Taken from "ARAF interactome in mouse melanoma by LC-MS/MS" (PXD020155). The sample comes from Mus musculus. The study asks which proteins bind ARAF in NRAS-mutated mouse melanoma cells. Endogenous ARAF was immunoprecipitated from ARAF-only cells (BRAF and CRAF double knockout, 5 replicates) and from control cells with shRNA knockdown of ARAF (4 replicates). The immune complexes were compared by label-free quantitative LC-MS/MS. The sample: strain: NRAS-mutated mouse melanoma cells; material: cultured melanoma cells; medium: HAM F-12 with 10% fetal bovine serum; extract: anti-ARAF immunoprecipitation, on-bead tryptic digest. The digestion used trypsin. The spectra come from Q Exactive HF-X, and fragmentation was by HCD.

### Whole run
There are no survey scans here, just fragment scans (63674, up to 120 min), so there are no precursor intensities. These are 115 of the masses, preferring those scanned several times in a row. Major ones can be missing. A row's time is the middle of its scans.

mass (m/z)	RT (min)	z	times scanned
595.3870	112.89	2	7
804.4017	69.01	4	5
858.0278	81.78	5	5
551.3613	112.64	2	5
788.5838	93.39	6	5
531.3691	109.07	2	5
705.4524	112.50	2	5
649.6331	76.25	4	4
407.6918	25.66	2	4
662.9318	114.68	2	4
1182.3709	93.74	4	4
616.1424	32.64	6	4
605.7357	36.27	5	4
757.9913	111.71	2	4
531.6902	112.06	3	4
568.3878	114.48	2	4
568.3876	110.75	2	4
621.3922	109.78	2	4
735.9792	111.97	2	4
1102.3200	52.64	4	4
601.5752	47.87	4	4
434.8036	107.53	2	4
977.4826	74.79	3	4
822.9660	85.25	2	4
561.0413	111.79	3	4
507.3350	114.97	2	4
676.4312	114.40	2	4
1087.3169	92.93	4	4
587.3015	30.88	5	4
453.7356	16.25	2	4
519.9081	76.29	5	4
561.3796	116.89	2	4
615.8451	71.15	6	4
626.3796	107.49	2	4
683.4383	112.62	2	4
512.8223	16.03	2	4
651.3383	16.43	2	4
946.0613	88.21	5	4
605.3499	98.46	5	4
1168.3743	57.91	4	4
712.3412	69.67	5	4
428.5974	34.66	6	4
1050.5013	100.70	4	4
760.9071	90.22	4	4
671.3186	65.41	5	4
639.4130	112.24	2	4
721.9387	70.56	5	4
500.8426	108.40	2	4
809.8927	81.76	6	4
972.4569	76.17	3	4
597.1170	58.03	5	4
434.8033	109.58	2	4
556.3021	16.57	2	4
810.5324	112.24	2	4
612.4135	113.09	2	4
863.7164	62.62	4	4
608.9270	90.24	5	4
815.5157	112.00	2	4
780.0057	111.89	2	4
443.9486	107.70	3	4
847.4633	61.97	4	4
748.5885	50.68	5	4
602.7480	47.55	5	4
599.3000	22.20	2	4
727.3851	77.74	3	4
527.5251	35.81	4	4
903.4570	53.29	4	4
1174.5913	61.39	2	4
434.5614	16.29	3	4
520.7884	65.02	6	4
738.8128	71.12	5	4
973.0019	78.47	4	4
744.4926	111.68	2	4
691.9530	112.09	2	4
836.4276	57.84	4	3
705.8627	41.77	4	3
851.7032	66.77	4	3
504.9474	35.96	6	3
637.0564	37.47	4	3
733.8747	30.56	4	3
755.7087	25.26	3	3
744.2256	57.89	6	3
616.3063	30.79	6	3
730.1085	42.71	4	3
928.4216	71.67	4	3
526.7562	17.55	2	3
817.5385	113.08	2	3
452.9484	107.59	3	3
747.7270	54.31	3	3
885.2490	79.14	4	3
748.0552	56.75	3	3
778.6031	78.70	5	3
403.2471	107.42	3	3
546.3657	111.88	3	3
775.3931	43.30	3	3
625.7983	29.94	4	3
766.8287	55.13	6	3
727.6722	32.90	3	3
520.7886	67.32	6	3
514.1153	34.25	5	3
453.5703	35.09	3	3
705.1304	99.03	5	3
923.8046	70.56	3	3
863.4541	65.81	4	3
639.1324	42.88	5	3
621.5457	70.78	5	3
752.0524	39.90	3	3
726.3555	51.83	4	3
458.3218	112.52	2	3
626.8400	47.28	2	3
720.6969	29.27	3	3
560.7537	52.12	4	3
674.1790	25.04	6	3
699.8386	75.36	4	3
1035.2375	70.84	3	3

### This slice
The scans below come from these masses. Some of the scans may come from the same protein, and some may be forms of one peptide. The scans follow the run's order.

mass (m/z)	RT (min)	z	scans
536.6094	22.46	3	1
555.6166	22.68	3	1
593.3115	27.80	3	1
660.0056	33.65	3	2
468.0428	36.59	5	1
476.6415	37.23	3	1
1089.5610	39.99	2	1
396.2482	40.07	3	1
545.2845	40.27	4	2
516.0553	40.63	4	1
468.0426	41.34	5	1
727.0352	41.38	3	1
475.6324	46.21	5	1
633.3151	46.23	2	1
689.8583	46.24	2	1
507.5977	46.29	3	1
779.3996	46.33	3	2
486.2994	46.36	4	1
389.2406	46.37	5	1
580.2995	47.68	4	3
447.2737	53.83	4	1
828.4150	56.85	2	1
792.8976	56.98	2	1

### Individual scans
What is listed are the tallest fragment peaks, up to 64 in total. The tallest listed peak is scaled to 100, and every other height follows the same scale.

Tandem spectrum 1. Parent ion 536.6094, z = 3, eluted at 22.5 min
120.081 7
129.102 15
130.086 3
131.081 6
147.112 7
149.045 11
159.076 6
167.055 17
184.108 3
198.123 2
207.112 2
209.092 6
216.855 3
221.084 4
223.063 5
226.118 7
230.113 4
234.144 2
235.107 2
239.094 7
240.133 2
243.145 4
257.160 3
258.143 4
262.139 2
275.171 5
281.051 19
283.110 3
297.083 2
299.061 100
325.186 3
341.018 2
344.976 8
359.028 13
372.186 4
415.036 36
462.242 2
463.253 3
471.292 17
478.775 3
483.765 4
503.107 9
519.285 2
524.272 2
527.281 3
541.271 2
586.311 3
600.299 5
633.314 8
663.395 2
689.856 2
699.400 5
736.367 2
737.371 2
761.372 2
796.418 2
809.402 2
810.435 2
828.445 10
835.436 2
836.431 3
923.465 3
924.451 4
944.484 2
Best candidate: SAALPSHSSAISQHSK
Confidence: 90%
Fragment annotation: y1 at 147.11 | y2 at 234.14 | y9 at 944.48 | y10++ at 541.27 | y12++ at 633.31 | y13++ at 689.86 | b2 at 159.08 | b3 at 230.11 | b6 at 527.28 | y1-H2O at 129.10 | y1-NH3 at 130.09 | b4-H2O at 325.19 | a2 at 131.08

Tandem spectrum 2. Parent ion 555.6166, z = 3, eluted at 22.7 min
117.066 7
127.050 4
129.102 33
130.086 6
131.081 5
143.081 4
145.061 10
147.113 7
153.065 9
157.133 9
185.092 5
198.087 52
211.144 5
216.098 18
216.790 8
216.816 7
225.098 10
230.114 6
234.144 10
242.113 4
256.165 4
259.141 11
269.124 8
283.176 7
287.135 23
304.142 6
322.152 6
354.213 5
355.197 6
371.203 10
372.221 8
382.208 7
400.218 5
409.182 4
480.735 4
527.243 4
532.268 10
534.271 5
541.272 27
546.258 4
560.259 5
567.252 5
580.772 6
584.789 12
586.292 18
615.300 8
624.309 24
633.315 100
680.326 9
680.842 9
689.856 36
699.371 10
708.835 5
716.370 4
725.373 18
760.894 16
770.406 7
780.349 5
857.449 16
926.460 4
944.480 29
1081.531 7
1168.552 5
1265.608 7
Against scan 1, the neutral mass is about 57.02 Da heavier. Shared peaks include that scan's y1, y2, y9, y10++, y12++ and y13++. Shifted by that mass: that scan's b2 to 216.10 (b3 here), b3 to 287.14 (b4 here).
Best candidate: GSAALPSHSSAISQHSK
Confidence: 99%
Fragment annotation: y1 at 147.11 | y2 at 234.14 | y3 at 371.20 | y5 at 586.29 | y6 at 699.37 | y7 at 770.41 | y8 at 857.45 | y9 at 944.48 | y10 at 1081.53 | y10++ at 541.27 | y11++ at 584.79 | y12 at 1265.61 | y12++ at 633.32 | y13++ at 689.86 | y14++ at 725.37 | y15++ at 760.89 | b2 at 145.06 | b3 at 216.10 | b4 at 287.14 | b5 at 400.22 | y1-H2O at 129.10 | y1-NH3 at 130.09 | y9-H2O at 926.46 | y10-H2O++ at 532.27 | y12-H2O++ at 624.31 | y13-H2O++ at 680.84 | y14-H2O++ at 716.37 | b2-H2O at 127.05 | b3-H2O at 198.09 | b4-H2O at 269.12 | b5-H2O at 382.21 | a2 at 117.07 | a4 at 259.14 | a5 at 372.22 | internal AA at 143.08 | internal PS at 185.09 | internal LP at 211.14 | internal SH at 225.10 | internal SAA at 230.11 | internal AAL at 256.17 | internal PSH-H2O at 304.14 | internal PSH at 322.15 | internal PSHS at 409.18 | internal PSHSSA at 567.25

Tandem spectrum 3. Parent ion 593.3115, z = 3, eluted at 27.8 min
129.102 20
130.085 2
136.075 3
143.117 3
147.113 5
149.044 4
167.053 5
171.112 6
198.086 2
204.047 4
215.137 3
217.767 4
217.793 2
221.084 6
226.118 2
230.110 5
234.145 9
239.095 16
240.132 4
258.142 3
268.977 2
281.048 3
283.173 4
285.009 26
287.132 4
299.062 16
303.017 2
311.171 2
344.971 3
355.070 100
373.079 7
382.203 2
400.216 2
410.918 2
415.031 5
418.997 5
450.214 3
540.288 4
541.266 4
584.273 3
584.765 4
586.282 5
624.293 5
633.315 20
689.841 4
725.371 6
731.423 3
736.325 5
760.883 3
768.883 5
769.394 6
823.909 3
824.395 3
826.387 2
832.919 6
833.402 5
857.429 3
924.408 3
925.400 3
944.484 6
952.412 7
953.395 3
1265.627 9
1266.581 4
Compared with scan 2, the neutral mass is about 113.08 Da heavier. Shared peaks include that scan's y1, y2, y9, y10++, y12, y12++, y14++ and y15++. Shifted by that mass: that scan's b2 to 258.14 (b3 here), b4 to 400.22 (b5 here).
Best candidate: LGSAALPSHSSAISQHSK
Confidence: 99%
Fragment annotation: y1 at 147.11 | y2 at 234.15 | y9 at 944.48 | y10++ at 541.27 | y12 at 1265.63 | y12++ at 633.32 | y14++ at 725.37 | y15++ at 760.88 | y17++ at 832.92 | b2 at 171.11 | b3 at 258.14 | b5 at 400.22 | b12++ at 540.29 | y1-H2O at 129.10 | y1-NH3 at 130.09 | y17-H2O++ at 823.91 | y17-NH3++ at 824.40 | b3-H2O at 240.13 | b4-H2O at 311.17 | b5-H2O at 382.20 | a2 at 143.12 | internal GSAA at 287.13

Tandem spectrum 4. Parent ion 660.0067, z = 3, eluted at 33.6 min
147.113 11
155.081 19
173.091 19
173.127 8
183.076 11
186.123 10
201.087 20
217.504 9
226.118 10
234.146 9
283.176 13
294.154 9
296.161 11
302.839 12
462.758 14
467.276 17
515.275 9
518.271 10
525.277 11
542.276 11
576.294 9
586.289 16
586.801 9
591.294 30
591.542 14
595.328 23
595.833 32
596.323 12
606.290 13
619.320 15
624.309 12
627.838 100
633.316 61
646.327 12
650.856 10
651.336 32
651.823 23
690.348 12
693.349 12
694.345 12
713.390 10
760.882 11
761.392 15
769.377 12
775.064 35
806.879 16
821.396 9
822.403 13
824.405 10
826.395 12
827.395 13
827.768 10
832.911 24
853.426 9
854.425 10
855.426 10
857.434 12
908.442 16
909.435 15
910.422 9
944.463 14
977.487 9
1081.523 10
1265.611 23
Relative to scan 3, this peptide measures about 200.09 Da heavier. Shared peaks include scan 3's y1, y2, y9, y12, y12++, y15++ and y17++.
Best candidate: EALGSAALPSHSSAISQHSK
Confidence: 99%
Fragment annotation: y1 at 147.11 | y2 at 234.15 | y5 at 586.29 | y8 at 857.43 | y9 at 944.46 | y10 at 1081.52 | y12 at 1265.61 | y12++ at 633.32 | y15++ at 760.88 | y17++ at 832.91 | b2 at 201.09 | b8 at 713.39 | y12-H2O++ at 624.31 | y17-NH3++ at 824.41 | b2-H2O at 183.08 | b3-H2O at 296.16 | a2 at 173.09

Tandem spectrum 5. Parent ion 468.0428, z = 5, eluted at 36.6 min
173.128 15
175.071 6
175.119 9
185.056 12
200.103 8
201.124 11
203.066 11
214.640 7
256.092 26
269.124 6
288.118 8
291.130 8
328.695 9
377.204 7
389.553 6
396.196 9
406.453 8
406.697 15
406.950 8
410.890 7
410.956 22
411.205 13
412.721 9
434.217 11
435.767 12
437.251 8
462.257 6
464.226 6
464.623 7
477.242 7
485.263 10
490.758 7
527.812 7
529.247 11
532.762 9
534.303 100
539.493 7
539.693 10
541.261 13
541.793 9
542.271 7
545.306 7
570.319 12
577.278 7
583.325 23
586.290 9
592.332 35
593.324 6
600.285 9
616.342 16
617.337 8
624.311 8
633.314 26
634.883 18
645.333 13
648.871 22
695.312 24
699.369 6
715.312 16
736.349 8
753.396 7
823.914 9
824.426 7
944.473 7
Compared with scan 4, this peptide measures about 358.18 Da heavier. Recurring here: scan 4's y5, y9 and y12++.
Best candidate: LSASEALGSAALPSHSSAISQHSK
Confidence: 60%
Close rivals: something unlisted (prob. 40%)
Fragment annotation: y5 at 586.29 | y6 at 699.37 | y9 at 944.47 | y12++ at 633.31 | b2 at 201.12 | y7-NH3 at 753.40 | y7-NH3++ at 377.20 | y9-NH3++ at 464.23 | y10-NH3++ at 532.76 | y12-H2O++ at 624.31 | y17-H2O++ at 823.91 | b6-H2O at 541.26 | a2 at 173.13

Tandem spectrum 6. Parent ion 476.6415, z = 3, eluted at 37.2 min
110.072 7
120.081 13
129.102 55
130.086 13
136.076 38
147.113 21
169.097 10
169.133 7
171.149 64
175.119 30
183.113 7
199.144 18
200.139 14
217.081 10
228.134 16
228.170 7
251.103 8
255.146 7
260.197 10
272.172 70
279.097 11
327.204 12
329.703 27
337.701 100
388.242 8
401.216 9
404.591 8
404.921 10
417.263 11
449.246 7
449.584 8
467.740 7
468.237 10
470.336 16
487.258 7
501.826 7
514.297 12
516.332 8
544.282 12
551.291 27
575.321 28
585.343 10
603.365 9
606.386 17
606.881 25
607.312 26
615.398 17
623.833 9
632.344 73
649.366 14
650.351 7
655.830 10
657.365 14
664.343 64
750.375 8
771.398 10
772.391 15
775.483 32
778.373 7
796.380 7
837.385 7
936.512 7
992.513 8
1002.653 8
Best candidate: VVQVVKPHAPLIK
Confidence: 99%
Fragment annotation: y1 at 147.11 | y2 at 260.20 | y4 at 470.34 | y7 at 775.48 | y7++ at 388.24 | y9 at 1002.65 | y9++ at 501.83 | y11++ at 615.40 | b2 at 199.14 | b3 at 327.20 | y1-H2O at 129.10 | y1-NH3 at 130.09 | y11-NH3++ at 606.88 | a2 at 171.15 | Imm-H at 110.07

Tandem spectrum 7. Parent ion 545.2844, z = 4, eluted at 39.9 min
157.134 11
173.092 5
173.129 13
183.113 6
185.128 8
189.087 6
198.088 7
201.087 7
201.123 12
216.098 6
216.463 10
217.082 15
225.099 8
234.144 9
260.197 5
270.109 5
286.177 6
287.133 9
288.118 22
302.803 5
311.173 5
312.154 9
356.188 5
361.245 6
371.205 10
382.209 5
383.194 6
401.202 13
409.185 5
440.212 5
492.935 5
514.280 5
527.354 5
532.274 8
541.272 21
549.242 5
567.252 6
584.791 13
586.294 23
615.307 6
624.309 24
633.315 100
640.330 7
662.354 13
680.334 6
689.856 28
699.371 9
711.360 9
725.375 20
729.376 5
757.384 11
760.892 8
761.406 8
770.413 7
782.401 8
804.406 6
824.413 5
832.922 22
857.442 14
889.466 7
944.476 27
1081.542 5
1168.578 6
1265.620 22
Compared with scan 4, the neutral mass is about 200.11 Da heavier. Recurring here: that scan's y5, y8, y9, y10, y12, y12++, y15++ and y17++. Moved by the same mass: that scan's b2 to 401.20 (b4 here).
Best candidate: LSEALGSAALPSHSSAISQHSK
Confidence: 99%
Fragment annotation: y2 at 234.14 | y3 at 371.21 | y5 at 586.29 | y6 at 699.37 | y7 at 770.41 | y8 at 857.44 | y9 at 944.48 | y10 at 1081.54 | y10++ at 541.27 | y11 at 1168.58 | y11++ at 584.79 | y12 at 1265.62 | y12++ at 633.32 | y13++ at 689.86 | y14++ at 725.38 | y15++ at 760.89 | y16++ at 804.41 | y17++ at 832.92 | y18++ at 889.47 | b2 at 201.12 | b4 at 401.20 | b5 at 514.28 | b8 at 729.38 | y12-H2O++ at 624.31 | y17-NH3++ at 824.41 | b2-H2O at 183.11 | b3-H2O at 312.15 | b4-H2O at 383.19 | b7-H2O at 640.33 | b8-H2O at 711.36 | b9-H2O at 782.40 | a2 at 173.13 | internal AL-CO at 157.13 | internal EA-CO at 173.09 | internal AL at 185.13 | internal SE-CO at 189.09 | internal SQ-H2O at 198.09 | internal EA at 201.09 | internal SQ at 216.10 | internal SE at 217.08 | internal SH at 225.10 | internal SEA-H2O at 270.11 | internal GSAA at 287.13 | internal SEA at 288.12 | internal PSHS at 409.19 | internal PSHSSA at 567.25

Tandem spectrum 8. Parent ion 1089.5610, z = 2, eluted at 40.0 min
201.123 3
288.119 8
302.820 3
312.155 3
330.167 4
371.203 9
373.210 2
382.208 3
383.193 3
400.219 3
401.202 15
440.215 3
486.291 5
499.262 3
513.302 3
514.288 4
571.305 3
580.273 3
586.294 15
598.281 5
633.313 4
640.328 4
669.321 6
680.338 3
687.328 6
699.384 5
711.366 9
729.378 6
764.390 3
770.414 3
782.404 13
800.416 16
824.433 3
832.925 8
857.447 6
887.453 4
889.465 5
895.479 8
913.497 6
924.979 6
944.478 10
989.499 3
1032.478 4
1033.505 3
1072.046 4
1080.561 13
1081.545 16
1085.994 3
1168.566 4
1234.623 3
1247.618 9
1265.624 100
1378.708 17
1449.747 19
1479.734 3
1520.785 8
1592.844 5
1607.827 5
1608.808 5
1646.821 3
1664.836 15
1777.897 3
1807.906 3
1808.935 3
Same neutral mass as scan 7, in a different charge state and at about the same time. Recurring here: that scan's y8, y9, y10, y11, y12, y12++, y17++ and y18++.
Best candidate: LSEALGSAALPSHSSAISQHSK
Confidence: 99%
Fragment annotation: y3 at 371.20 | y4 at 499.26 | y5 at 586.29 | y6 at 699.38 | y7 at 770.41 | y8 at 857.45 | y9 at 944.48 | y10 at 1081.55 | y11 at 1168.57 | y12 at 1265.62 | y12++ at 633.31 | y13 at 1378.71 | y14 at 1449.75 | y15 at 1520.79 | y16 at 1607.83 | y17 at 1664.84 | y17++ at 832.93 | y18 at 1777.90 | y18++ at 889.47 | y19++ at 924.98 | y20++ at 989.50 | b2 at 201.12 | b3 at 330.17 | b4 at 401.20 | b5 at 514.29 | b6 at 571.31 | b8 at 729.38 | b9 at 800.42 | b10 at 913.50 | b16 at 1479.73 | b17 at 1592.84 | b19 at 1807.91 | y12-H2O at 1247.62 | y17-H2O at 1646.82 | b3-H2O at 312.16 | b4-H2O at 383.19 | b7-H2O at 640.33 | b8-H2O at 711.37 | b9-H2O at 782.40 | b10-H2O at 895.48 | a4 at 373.21 | a5 at 486.29 | parent-H2O++ at 1080.56 | internal SEA at 288.12 | internal AISQ at 400.22

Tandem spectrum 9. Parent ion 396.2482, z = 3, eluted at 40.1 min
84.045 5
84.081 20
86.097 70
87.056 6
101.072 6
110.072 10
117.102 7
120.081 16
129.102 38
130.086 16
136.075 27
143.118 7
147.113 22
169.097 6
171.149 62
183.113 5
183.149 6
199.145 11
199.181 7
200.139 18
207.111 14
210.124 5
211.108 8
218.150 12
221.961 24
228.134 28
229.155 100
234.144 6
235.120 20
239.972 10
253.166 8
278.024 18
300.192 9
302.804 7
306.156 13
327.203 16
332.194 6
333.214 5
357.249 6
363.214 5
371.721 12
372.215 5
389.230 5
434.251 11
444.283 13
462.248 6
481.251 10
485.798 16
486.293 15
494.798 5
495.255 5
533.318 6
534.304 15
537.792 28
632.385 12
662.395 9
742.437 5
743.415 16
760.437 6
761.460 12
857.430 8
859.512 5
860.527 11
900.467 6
Against scan 6, the neutral mass is about 241.18 Da lighter. The peaks in common include that scan's b2 and b3. Shifted by that mass, divided by the ion's charge: that scan's y4 to 229.16 (y2 here), y7 to 534.30 (y5 here), y9 to 761.46 (y7 here), y11++ to 494.80 (y9++ here).
Best candidate: VVQVVKPHAPL
Confidence: 99%
Fragment annotation: y2 at 229.16 | y3 at 300.19 | y5 at 534.30 | y6 at 662.40 | y7 at 761.46 | y8 at 860.53 | y9++ at 494.80 | b2 at 199.15 | b3 at 327.20 | b8++ at 444.28 | y9-NH3++ at 486.29 | a2 at 171.15 | internal PHA at 306.16 | internal KPH at 363.21 | internal KPHA at 434.25 | Imm-Q-NH3 at 84.05 | Imm-K-NH3 at 84.08 | Imm-L/I at 86.10 | Imm-Q at 101.07 | Imm-H at 110.07

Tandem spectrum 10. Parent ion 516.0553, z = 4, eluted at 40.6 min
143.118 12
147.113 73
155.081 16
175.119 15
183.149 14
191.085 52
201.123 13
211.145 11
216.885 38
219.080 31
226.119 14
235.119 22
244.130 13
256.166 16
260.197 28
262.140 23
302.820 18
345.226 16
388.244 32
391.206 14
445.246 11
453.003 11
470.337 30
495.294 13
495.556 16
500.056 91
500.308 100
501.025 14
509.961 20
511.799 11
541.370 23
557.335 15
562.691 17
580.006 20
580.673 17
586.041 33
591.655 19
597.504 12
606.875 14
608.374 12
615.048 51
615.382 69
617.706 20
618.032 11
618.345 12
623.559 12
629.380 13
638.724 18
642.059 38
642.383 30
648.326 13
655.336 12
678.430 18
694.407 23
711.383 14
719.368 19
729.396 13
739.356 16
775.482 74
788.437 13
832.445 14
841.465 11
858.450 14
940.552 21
Against scan 6, the neutral mass is about 633.29 Da heavier. Recurring here: scan 6's y1, y2, y4, y7 and y7++.
Best candidate: M[Oxidation]ASATRVVQVVKPHAPLIK
Confidence: 99%
Fragment annotation: y1 at 147.11 | y2 at 260.20 | y4 at 470.34 | y5 at 541.37 | y6 at 678.43 | y7 at 775.48 | y7++ at 388.24 | y16+++ at 586.04 | y17+++ at 615.05 | y18+++ at 638.72 | b2 at 219.08 | y11-NH3++ at 606.88 | b2-CH4SO at 155.08 | a2 at 191.09 | parent-CH4SO++++ at 500.06 | parent-NH3++++ at 511.80 | internal PHAPLI at 629.38 | parent-CH4SO++++ iso1 at 500.31 | y17+++ iso1 at 615.38

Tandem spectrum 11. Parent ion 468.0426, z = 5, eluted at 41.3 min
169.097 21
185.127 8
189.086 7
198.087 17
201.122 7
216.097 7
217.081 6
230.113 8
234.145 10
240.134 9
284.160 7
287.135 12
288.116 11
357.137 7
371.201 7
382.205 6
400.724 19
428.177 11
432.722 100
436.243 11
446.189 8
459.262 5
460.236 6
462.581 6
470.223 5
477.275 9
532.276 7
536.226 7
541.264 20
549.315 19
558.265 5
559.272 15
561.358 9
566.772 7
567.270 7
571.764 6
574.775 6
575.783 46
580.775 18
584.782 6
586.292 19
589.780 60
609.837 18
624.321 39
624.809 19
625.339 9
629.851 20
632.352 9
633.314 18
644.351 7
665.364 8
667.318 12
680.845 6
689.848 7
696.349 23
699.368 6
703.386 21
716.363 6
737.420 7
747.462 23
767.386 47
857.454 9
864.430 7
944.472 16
Relative to scan 4, the neutral mass is about 358.18 Da heavier. The peaks in common include that scan's y2, y5, y8, y9 and y12++. Shifted by that mass: that scan's b2 to 559.27 (b6 here).
Best candidate: LSASEALGSAALPSHSSAISQHSK
Confidence: 99%
Fragment annotation: y2 at 234.15 | y3 at 371.20 | y5 at 586.29 | y6 at 699.37 | y8 at 857.45 | y9 at 944.47 | y10++ at 541.26 | y11++ at 584.78 | y12++ at 633.31 | y13++ at 689.85 | y13+++ at 460.24 | b2 at 201.12 | b6 at 559.27 | y10-H2O++ at 532.28 | y11-H2O++ at 575.78 | y12-H2O++ at 624.32 | y12-NH3++ at 624.81 | y13-H2O++ at 680.85 | y14-H2O++ at 716.36 | b5-H2O at 470.22 | internal GSA-H2O at 198.09 | internal GSA at 216.10 | internal SAA at 230.11 | internal GSAA at 287.14 | internal ASE at 288.12

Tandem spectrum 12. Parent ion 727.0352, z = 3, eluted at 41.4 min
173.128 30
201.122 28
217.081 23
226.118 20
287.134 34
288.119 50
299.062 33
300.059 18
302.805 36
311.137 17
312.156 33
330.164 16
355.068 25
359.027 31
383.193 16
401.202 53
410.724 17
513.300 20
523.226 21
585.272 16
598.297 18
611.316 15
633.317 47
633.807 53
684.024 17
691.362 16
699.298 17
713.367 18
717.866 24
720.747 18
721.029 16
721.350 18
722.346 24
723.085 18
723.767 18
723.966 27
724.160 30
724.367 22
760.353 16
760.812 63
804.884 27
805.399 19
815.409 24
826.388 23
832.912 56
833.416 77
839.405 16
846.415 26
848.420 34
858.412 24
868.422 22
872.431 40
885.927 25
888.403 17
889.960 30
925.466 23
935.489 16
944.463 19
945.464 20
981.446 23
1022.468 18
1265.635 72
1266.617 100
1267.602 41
Compared with scan 7, this peptide measures about 0.98 Da heavier. Shared peaks include that scan's b2 and b4. Shifted by that mass, divided by the ion's charge: that scan's y9 to 945.46, y11++ to 585.27, y12 to 1266.62, y12++ to 633.81, y17++ to 833.42.
Best candidate: LSEALGSAALPSHSSAISQ[Deamidated]HSK
Confidence: 60%
Close rivals: something unlisted (prob. 40%)
Fragment annotation: y9 at 945.46 | y11++ at 585.27 | y12 at 1266.62 | y12++ at 633.81 | y17++ at 833.42 | y18++ at 889.96 | y19++ at 925.47 | b2 at 201.12 | b3 at 330.16 | b4 at 401.20 | b3-H2O at 312.16 | b4-H2O at 383.19 | a2 at 173.13 | parent-H2O+++ at 721.03 | parent-NH3+++ at 721.35 | internal GSAA at 287.13 | internal SEA at 288.12

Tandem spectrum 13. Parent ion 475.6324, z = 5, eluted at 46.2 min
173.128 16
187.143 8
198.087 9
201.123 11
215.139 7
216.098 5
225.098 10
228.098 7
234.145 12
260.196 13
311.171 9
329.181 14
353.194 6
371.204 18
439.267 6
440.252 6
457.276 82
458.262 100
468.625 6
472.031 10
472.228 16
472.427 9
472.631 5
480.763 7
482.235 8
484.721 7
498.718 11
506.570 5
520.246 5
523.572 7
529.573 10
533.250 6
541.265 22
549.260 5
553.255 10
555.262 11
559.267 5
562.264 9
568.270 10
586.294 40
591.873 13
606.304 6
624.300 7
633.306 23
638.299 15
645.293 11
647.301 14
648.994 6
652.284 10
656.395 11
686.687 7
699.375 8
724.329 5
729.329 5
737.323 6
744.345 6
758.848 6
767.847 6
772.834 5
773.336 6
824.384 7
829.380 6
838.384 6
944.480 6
Best candidate: unknown

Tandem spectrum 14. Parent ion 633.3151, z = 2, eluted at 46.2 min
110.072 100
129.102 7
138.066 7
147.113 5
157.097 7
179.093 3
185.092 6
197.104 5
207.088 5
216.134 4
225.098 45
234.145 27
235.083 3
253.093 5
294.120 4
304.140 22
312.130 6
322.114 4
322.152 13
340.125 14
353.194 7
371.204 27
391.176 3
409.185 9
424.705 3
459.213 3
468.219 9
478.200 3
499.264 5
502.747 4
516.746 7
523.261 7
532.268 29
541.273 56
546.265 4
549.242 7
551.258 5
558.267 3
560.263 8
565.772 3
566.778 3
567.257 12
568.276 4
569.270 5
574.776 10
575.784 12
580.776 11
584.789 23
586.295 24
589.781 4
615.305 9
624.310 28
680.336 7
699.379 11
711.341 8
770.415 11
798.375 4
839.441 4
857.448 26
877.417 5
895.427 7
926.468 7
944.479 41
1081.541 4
Compared with scan 1, this peptide measures about 342.19 Da lighter. The peaks in common include that scan's y1, y2, y9 and y10++. Moved by the same mass: that scan's b6 to 185.09 (b2 here).
Best candidate: PSHSSAISQHSK
Confidence: 99%
Fragment annotation: y1 at 147.11 | y2 at 234.15 | y3 at 371.20 | y4 at 499.26 | y5 at 586.30 | y6 at 699.38 | y7 at 770.42 | y8 at 857.45 | y9 at 944.48 | y10 at 1081.54 | y10++ at 541.27 | y11++ at 584.79 | b2 at 185.09 | b3 at 322.15 | b4 at 409.19 | b6 at 567.26 | b7 at 680.34 | b9 at 895.43 | b10++ at 516.75 | b11++ at 560.26 | y1-H2O at 129.10 | y2-H2O at 216.13 | y3-H2O at 353.19 | y5-NH3 at 569.27 | y8-H2O at 839.44 | y9-H2O at 926.47 | y10-H2O++ at 532.27 | y11-H2O++ at 575.78 | b3-H2O at 304.14 | b4-H2O at 391.18 | b5-H2O at 478.20 | b6-H2O at 549.24 | b9-H2O at 877.42 | b11-H2O++ at 551.26 | a2 at 157.10 | parent-H2O++ at 624.31 | internal SH-CO at 197.10 | internal SH-H2O at 207.09 | internal SH at 225.10 | internal SHS-H2O at 294.12 | internal SHS at 312.13 | Imm-H at 110.07

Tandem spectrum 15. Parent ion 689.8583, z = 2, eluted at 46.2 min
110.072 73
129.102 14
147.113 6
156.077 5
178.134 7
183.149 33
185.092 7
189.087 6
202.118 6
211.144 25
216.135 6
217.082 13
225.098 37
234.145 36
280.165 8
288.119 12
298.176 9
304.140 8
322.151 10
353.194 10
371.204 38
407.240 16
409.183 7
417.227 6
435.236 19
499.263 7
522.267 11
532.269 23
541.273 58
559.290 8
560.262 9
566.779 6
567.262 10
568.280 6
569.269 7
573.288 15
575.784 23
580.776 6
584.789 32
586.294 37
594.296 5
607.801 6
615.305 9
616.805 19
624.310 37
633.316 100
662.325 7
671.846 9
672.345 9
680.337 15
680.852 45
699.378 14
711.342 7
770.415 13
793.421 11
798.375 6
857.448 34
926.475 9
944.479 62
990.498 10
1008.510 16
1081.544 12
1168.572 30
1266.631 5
Against scan 14, this peptide measures about 113.09 Da heavier. The peaks in common include that scan's y5, y6, y7, y8, y9, y10, y10++ and y11++. Shifted by that mass: that scan's b2 to 298.18 (b3 here), b3 to 435.24 (b4 here), b4 to 522.27 (b5 here), b6 to 680.34 (b7 here), b7 to 793.42 (b8 here).
Best candidate: LPSHSSAISQHSK
Confidence: 99%
Fragment annotation: y1 at 147.11 | y2 at 234.15 | y3 at 371.20 | y4 at 499.26 | y5 at 586.29 | y6 at 699.38 | y7 at 770.42 | y8 at 857.45 | y9 at 944.48 | y10 at 1081.54 | y10++ at 541.27 | y11 at 1168.57 | y11++ at 584.79 | y12++ at 633.32 | b2 at 211.14 | b3 at 298.18 | b4 at 435.24 | b5 at 522.27 | b7 at 680.34 | b8 at 793.42 | b10 at 1008.51 | b11++ at 573.29 | b12++ at 616.81 | y1-H2O at 129.10 | y2-H2O at 216.14 | y3-H2O at 353.19 | y5-H2O at 568.28 | y5-NH3 at 569.27 | y9-H2O at 926.48 | y10-H2O++ at 532.27 | y11-H2O++ at 575.78 | y12-H2O++ at 624.31 | b3-H2O at 280.17 | b4-H2O at 417.23 | b7-H2O at 662.33 | b10-H2O at 990.50 | b12-H2O++ at 607.80 | a2 at 183.15 | a4 at 407.24 | parent-H2O++ at 680.85 | internal PS at 185.09 | internal SH at 225.10 | internal PSH-H2O at 304.14 | internal PSH at 322.15 | internal PSHS at 409.18 | Imm-H at 110.07

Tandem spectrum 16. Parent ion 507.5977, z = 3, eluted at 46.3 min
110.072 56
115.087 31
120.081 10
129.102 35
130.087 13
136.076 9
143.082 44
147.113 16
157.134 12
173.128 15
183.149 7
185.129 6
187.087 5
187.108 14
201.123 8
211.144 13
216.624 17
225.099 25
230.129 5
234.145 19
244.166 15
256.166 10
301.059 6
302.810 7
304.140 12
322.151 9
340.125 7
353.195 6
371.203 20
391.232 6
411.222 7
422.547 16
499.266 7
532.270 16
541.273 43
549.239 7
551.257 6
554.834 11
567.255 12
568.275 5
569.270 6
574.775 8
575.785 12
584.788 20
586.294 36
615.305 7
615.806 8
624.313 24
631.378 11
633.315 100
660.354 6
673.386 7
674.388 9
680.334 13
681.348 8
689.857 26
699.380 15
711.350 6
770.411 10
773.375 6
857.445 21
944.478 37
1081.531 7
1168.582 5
Against scan 1, this peptide measures about 87.04 Da lighter. Shared peaks include that scan's y1, y2, y9, y10++, y12++ and y13++. Shifted by that mass: scan 1's b3 to 143.08 (b2 here).
Best candidate: AALPSHSSAISQHSK
Confidence: 99%
Fragment annotation: y1 at 147.11 | y2 at 234.15 | y3 at 371.20 | y4 at 499.27 | y5 at 586.29 | y6 at 699.38 | y7 at 770.41 | y8 at 857.45 | y9 at 944.48 | y10 at 1081.53 | y10++ at 541.27 | y11 at 1168.58 | y11++ at 584.79 | y12++ at 633.32 | y12+++ at 422.55 | y13++ at 689.86 | b2 at 143.08 | b3 at 256.17 | y1-H2O at 129.10 | y1-NH3 at 130.09 | y3-H2O at 353.20 | y5-NH3 at 569.27 | y10-H2O++ at 532.27 | y12-H2O++ at 624.31 | y13-NH3++ at 681.35 | a2 at 115.09 | internal AL-CO at 157.13 | internal IS-CO at 173.13 | internal LP-CO at 183.15 | internal AL at 185.13 | internal IS at 201.12 | internal LP at 211.14 | internal SH at 225.10 | internal PSH-H2O at 304.14 | internal PSH at 322.15 | internal PSHSSA at 567.26 | Imm-H at 110.07

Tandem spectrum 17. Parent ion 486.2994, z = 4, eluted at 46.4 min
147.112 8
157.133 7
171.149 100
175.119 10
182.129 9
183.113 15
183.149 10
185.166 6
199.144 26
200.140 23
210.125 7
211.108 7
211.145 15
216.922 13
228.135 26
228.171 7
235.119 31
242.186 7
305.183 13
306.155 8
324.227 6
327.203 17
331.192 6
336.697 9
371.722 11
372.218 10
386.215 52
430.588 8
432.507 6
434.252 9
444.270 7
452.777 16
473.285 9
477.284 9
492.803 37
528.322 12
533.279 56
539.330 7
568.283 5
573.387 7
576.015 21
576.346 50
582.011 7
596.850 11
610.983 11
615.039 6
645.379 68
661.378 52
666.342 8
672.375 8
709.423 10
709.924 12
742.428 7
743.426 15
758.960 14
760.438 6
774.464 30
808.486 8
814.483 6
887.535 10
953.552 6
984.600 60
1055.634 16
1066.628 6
Relative to scan 6, the neutral mass is about 514.27 Da heavier. Shared peaks include scan 6's b2 and b3. Shifted by that mass, divided by the ion's charge: scan 6's y1 to 661.38 (y5 here), y2 to 774.46 (y6 here), y4 to 984.60 (y8 here), y7++ to 645.38 (y11++ here), y9++ to 758.96 (y13++ here).
Best candidate: VVQVVKPHAPLIKFPNR
Confidence: 99%
Fragment annotation: y1 at 175.12 | y3 at 386.22 | y4 at 533.28 | y5 at 661.38 | y5++ at 331.19 | y6 at 774.46 | y8 at 984.60 | y8++ at 492.80 | y10++ at 596.85 | y11++ at 645.38 | y11+++ at 430.59 | y12++ at 709.42 | y12+++ at 473.29 | y13++ at 758.96 | y14++ at 808.49 | y14+++ at 539.33 | y15+++ at 582.01 | y16+++ at 615.04 | b2 at 199.14 | b3 at 327.20 | b8 at 887.54 | b8++ at 444.27 | b10 at 1055.63 | b10++ at 528.32 | b11-NH3++ at 576.35 | a2 at 171.15 | internal PL-CO at 183.15 | internal VQ-CO at 200.14 | internal PL at 211.15 | internal VQ at 228.14 | internal VK at 228.17 | internal PH at 235.12 | internal IK at 242.19 | internal PHA at 306.16 | internal PLI at 324.23 | internal KPHA at 434.25 | y12++ iso1 at 709.92

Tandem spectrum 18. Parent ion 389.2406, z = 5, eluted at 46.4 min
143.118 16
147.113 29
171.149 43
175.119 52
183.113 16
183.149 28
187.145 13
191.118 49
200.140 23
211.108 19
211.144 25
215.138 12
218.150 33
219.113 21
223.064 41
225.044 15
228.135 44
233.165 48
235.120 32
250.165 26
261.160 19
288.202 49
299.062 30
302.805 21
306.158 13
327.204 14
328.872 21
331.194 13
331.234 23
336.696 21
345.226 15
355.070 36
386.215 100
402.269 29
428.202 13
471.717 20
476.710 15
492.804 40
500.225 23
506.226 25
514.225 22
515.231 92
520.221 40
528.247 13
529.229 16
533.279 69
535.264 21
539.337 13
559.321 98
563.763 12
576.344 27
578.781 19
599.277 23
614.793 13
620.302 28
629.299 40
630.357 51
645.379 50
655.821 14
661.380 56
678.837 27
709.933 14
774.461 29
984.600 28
The same neutral mass as scan 17, in a different charge state and at about the same time. Shared peaks include scan 17's y4, y5, y5++, y6, y8, y8++, y11++ and y14+++.
Best candidate: VVQVVKPHAPLIKFPNR
Confidence: 95%
Fragment annotation: y1 at 175.12 | y3 at 386.22 | y4 at 533.28 | y5 at 661.38 | y5++ at 331.19 | y6 at 774.46 | y8 at 984.60 | y8++ at 492.80 | y8+++ at 328.87 | y11++ at 645.38 | y14+++ at 539.34 | b3 at 327.20 | a2 at 171.15 | internal PHA at 306.16

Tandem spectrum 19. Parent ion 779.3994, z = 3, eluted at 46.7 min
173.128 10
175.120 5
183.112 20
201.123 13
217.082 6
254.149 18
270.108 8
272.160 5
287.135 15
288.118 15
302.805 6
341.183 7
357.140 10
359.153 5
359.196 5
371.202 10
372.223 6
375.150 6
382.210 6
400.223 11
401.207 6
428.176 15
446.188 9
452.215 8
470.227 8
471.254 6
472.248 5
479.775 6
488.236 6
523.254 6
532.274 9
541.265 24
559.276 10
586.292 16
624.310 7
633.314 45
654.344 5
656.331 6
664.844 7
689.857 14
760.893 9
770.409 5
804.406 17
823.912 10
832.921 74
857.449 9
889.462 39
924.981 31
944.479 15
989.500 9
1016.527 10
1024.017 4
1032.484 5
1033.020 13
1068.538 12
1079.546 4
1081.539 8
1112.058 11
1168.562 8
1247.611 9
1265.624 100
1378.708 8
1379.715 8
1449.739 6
Same neutral mass as scan 11, in a different charge state, but 5 min later. Shared peaks include scan 11's b6, y3, y5, y8, y9, y10++, y12++ and y13++.
Best candidate: LSASEALGSAALPSHSSAISQHSK
Confidence: 99%
Fragment annotation: y3 at 371.20 | y5 at 586.29 | y7 at 770.41 | y8 at 857.45 | y9 at 944.48 | y10 at 1081.54 | y10++ at 541.27 | y11 at 1168.56 | y12 at 1265.62 | y12++ at 633.31 | y13 at 1378.71 | y13++ at 689.86 | y14 at 1449.74 | y15++ at 760.89 | y16++ at 804.41 | y17++ at 832.92 | y18++ at 889.46 | y19++ at 924.98 | y20++ at 989.50 | y21++ at 1033.02 | y22++ at 1068.54 | y23++ at 1112.06 | b2 at 201.12 | b3 at 272.16 | b4 at 359.20 | b5 at 488.24 | b6 at 559.28 | y10-H2O++ at 532.27 | y12-H2O at 1247.61 | y12-H2O++ at 624.31 | y17-H2O++ at 823.91 | y21-H2O++ at 1024.02 | b2-H2O at 183.11 | b3-H2O at 254.15 | b4-H2O at 341.18 | b5-H2O at 470.23 | b7-H2O at 654.34 | a2 at 173.13 | internal SE at 217.08 | internal ASE-H2O at 270.11 | internal GSAA at 287.14 | internal ASE at 288.12 | internal SASE at 375.15 | y13 iso1 at 1379.72

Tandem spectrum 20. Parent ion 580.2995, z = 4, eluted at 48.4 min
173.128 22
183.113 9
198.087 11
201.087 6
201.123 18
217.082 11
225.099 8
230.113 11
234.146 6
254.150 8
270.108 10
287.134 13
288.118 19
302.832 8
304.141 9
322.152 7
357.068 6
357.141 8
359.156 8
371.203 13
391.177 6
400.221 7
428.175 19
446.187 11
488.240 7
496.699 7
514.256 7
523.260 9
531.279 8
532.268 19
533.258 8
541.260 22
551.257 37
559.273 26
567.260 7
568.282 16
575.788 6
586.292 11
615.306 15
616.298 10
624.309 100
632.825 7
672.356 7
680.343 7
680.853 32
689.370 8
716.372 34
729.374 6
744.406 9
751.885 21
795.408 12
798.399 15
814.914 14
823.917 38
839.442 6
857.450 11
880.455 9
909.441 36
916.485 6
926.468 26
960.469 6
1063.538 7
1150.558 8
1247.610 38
Relative to scan 19, this peptide measures about 18.01 Da lighter. Shared peaks include that scan's b2, b5, b6, y3, y5 and y8. Moved by the same mass, divided by the ion's charge: that scan's y9 to 926.47, y10 to 1063.54, y10++ to 532.27, y11 to 1150.56, y12 to 1247.61.
Best candidate: LSASEALGSAALPSHS[Dehydrated]SAISQHSK
Confidence: 55%
Close rivals: LSASEALGSAALPSHSSAIS[Dehydrated]QHSK (prob. 20%); LSASEALGSAALPSHSS[Dehydrated]AISQHSK (prob. 15%)
The fragments leave the site open.
Fragment annotation (top candidate): y2 at 234.15 | y3 at 371.20 | y5 at 586.29 | y8 at 857.45 | y9 at 926.47 | y10 at 1063.54 | y10++ at 532.27 | y11 at 1150.56 | y11++ at 575.79 | y12 at 1247.61 | y12++ at 624.31 | y13++ at 680.85 | y14++ at 716.37 | y15++ at 751.89 | y16++ at 795.41 | y17++ at 823.92 | y18++ at 880.46 | b2 at 201.12 | b5 at 488.24 | b6 at 559.27 | b7 at 672.36 | b8 at 729.37 | y5-H2O at 568.28 | y8-H2O at 839.44 | y9-NH3 at 909.44 | y10-H2O++ at 523.26 | y12-H2O++ at 615.31 | y17-H2O++ at 814.91 | b2-H2O at 183.11 | b3-H2O at 254.15 | b6-H2O at 541.26 | b9-H2O at 798.40 | a2 at 173.13 | a6 at 531.28 | internal EA at 201.09 | internal SE at 217.08 | internal SH at 225.10 | internal SAA at 230.11 | internal ASE-H2O at 270.11 | internal GSAA at 287.13 | internal ASE at 288.12 | internal PSH-H2O at 304.14 | internal PSH at 322.15 | internal ASEA at 359.16 | internal AISQ at 400.22

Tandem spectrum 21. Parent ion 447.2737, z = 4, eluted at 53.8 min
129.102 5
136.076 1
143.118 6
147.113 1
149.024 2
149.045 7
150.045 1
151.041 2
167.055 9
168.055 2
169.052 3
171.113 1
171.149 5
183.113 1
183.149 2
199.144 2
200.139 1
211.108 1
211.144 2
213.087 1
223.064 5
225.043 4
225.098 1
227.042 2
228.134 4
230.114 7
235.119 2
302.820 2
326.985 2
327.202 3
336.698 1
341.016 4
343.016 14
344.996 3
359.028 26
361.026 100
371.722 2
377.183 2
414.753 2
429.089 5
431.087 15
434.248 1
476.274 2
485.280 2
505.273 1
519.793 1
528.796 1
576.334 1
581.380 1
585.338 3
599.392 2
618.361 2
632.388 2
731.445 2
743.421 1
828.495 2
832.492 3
Compared with scan 18, the neutral mass is about 156.10 Da lighter. Recurring here: that scan's b3. Moved by the same mass: scan 18's y3 to 230.11 (y2 here), y4 to 377.18 (y3 here), y5 to 505.27 (y4 here), y6 to 618.36 (y5 here), y8 to 828.50 (y7 here).
Best candidate: VVQVVKPHAPLIKFPN
Confidence: 90%
Fragment annotation: y2 at 230.11 | y3 at 377.18 | y4 at 505.27 | y5 at 618.36 | y6 at 731.45 | y7 at 828.50 | y7++ at 414.75 | b2 at 199.14 | b3 at 327.20 | y2-NH3 at 213.09 | a2 at 171.15

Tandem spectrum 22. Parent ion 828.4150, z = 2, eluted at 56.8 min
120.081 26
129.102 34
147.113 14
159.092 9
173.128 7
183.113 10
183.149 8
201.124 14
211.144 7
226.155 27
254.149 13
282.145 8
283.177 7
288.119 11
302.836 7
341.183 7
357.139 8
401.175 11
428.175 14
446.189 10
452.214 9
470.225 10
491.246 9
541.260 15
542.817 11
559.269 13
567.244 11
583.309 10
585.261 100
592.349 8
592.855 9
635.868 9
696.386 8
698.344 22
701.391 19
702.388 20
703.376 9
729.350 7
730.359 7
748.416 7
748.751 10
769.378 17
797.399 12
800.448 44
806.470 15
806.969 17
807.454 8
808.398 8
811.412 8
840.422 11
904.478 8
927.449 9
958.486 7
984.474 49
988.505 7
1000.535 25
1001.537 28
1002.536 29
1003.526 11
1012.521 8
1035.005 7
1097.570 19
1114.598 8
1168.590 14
Compared with scan 19, the neutral mass is about 680.36 Da lighter. Shared peaks include that scan's b2 and b6. Moved by the same mass: scan 19's y10 to 401.18 (y4 here), y12 to 585.26 (y6 here), y13 to 698.34 (y7 here), y14 to 769.38 (y8 here).
Best candidate: LSASEALGSAALPSHSSA
Confidence: 99%
Fragment annotation: y4 at 401.18 | y6 at 585.26 | y7 at 698.34 | y8 at 769.38 | y9 at 840.42 | y10 at 927.45 | y11 at 984.47 | y12 at 1097.57 | y13 at 1168.59 | b2 at 201.12 | b6 at 559.27 | b11 at 958.49 | y6-H2O at 567.24 | b2-H2O at 183.11 | b3-H2O at 254.15 | b4-H2O at 341.18 | b5-H2O at 470.23 | b6-H2O at 541.26 | a2 at 173.13 | internal ASE at 288.12

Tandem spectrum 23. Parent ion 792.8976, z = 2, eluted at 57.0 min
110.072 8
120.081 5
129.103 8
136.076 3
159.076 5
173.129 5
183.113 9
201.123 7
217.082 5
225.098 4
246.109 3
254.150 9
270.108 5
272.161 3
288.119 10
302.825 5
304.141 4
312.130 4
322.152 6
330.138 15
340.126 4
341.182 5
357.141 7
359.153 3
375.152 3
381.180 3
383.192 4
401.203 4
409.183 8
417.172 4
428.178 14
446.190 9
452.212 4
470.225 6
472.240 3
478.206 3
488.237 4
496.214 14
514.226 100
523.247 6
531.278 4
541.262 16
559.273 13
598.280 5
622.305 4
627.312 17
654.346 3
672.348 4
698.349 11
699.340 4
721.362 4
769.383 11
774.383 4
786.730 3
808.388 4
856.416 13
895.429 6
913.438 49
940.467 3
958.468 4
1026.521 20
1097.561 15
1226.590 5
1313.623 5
Compared with scan 22, the neutral mass is about 71.03 Da lighter. The peaks in common include scan 22's b2 and b6. Shifted by that mass: that scan's y4 to 330.14 (y3 here), y6 to 514.23 (y5 here), y7 to 627.31 (y6 here), y8 to 698.35 (y7 here), y9 to 769.38 (y8 here).
Best candidate: LSASEALGSAALPSHSS
Confidence: 99%
Fragment annotation: y3 at 330.14 | y4 at 417.17 | y5 at 514.23 | y6 at 627.31 | y7 at 698.35 | y8 at 769.38 | y9 at 856.42 | y10 at 913.44 | y11 at 1026.52 | y12 at 1097.56 | y13 at 1226.59 | y14 at 1313.62 | b2 at 201.12 | b3 at 272.16 | b5 at 488.24 | b6 at 559.27 | b7 at 672.35 | y3-H2O at 312.13 | y5-H2O at 496.21 | y10-H2O at 895.43 | b2-H2O at 183.11 | b3-H2O at 254.15 | b4-H2O at 341.18 | b5-H2O at 470.23 | b6-H2O at 541.26 | b7-H2O at 654.35 | b11-H2O at 940.47 | a2 at 173.13 | a6 at 531.28 | internal SA at 159.08 | internal SE at 217.08 | internal SH at 225.10 | internal SAS at 246.11 | internal ASE-H2O at 270.11 | internal ASE at 288.12 | internal PSH-H2O at 304.14 | internal PSH at 322.15 | internal ASEA at 359.15 | internal SASE at 375.15 | internal SEAL at 401.20 | internal PSHS at 409.18 | Imm-H at 110.07

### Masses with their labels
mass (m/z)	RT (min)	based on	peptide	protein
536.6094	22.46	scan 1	SAALPSHSSAISQHSK	Kgd4
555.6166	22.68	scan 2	GSAALPSHSSAISQHSK	Kgd4
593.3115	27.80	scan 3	LGSAALPSHSSAISQHSK	Kgd4
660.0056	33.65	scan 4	EALGSAALPSHSSAISQHSK	Kgd4
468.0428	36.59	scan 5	LSASEALGSAALPSHSSAISQHSK (uncertain)	Kgd4, if the peptide is right
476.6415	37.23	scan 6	VVQVVKPHAPLIK	Kgd4
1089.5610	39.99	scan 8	LSEALGSAALPSHSSAISQHSK	a variant or close relative of Kgd4
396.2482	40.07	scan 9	VVQVVKPHAPL	Kgd4
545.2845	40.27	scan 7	LSEALGSAALPSHSSAISQHSK	a variant or close relative of Kgd4
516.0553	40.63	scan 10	M[Oxidation]ASATRVVQVVKPHAPLIK	Kgd4
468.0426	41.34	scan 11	LSASEALGSAALPSHSSAISQHSK	Kgd4
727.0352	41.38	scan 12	LSEALGSAALPSHSSAISQ[Deamidated]HSK (uncertain)	a variant or close relative of Kgd4, if the peptide is right
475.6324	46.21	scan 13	unknown	-
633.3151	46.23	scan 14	PSHSSAISQHSK	Kgd4
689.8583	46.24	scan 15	LPSHSSAISQHSK	Kgd4
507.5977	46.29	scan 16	AALPSHSSAISQHSK	Kgd4
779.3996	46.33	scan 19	LSASEALGSAALPSHSSAISQHSK	Kgd4
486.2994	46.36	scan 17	VVQVVKPHAPLIKFPNR	Kgd4
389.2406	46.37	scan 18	VVQVVKPHAPLIKFPNR	Kgd4
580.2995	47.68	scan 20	LSASEALGSAALPSHS[Dehydrated]SAISQHSK (site uncertain)	Kgd4
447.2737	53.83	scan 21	VVQVVKPHAPLIKFPN	Kgd4
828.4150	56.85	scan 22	LSASEALGSAALPSHSSA	Kgd4
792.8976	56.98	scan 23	LSASEALGSAALPSHSS	Kgd4

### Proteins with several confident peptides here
- Scans 1, 2, 3, 4, 6, 7, 8, 9, 10, 11, 14, 15, 16, 17, 18, 19, 20, 21, 22 and 23: 16 peptides of Alpha-ketoglutarate dehydrogenase component 4 (Kgd4, Q9CQX8) or of its close relatives. Scans 5 and 12 may belong here too.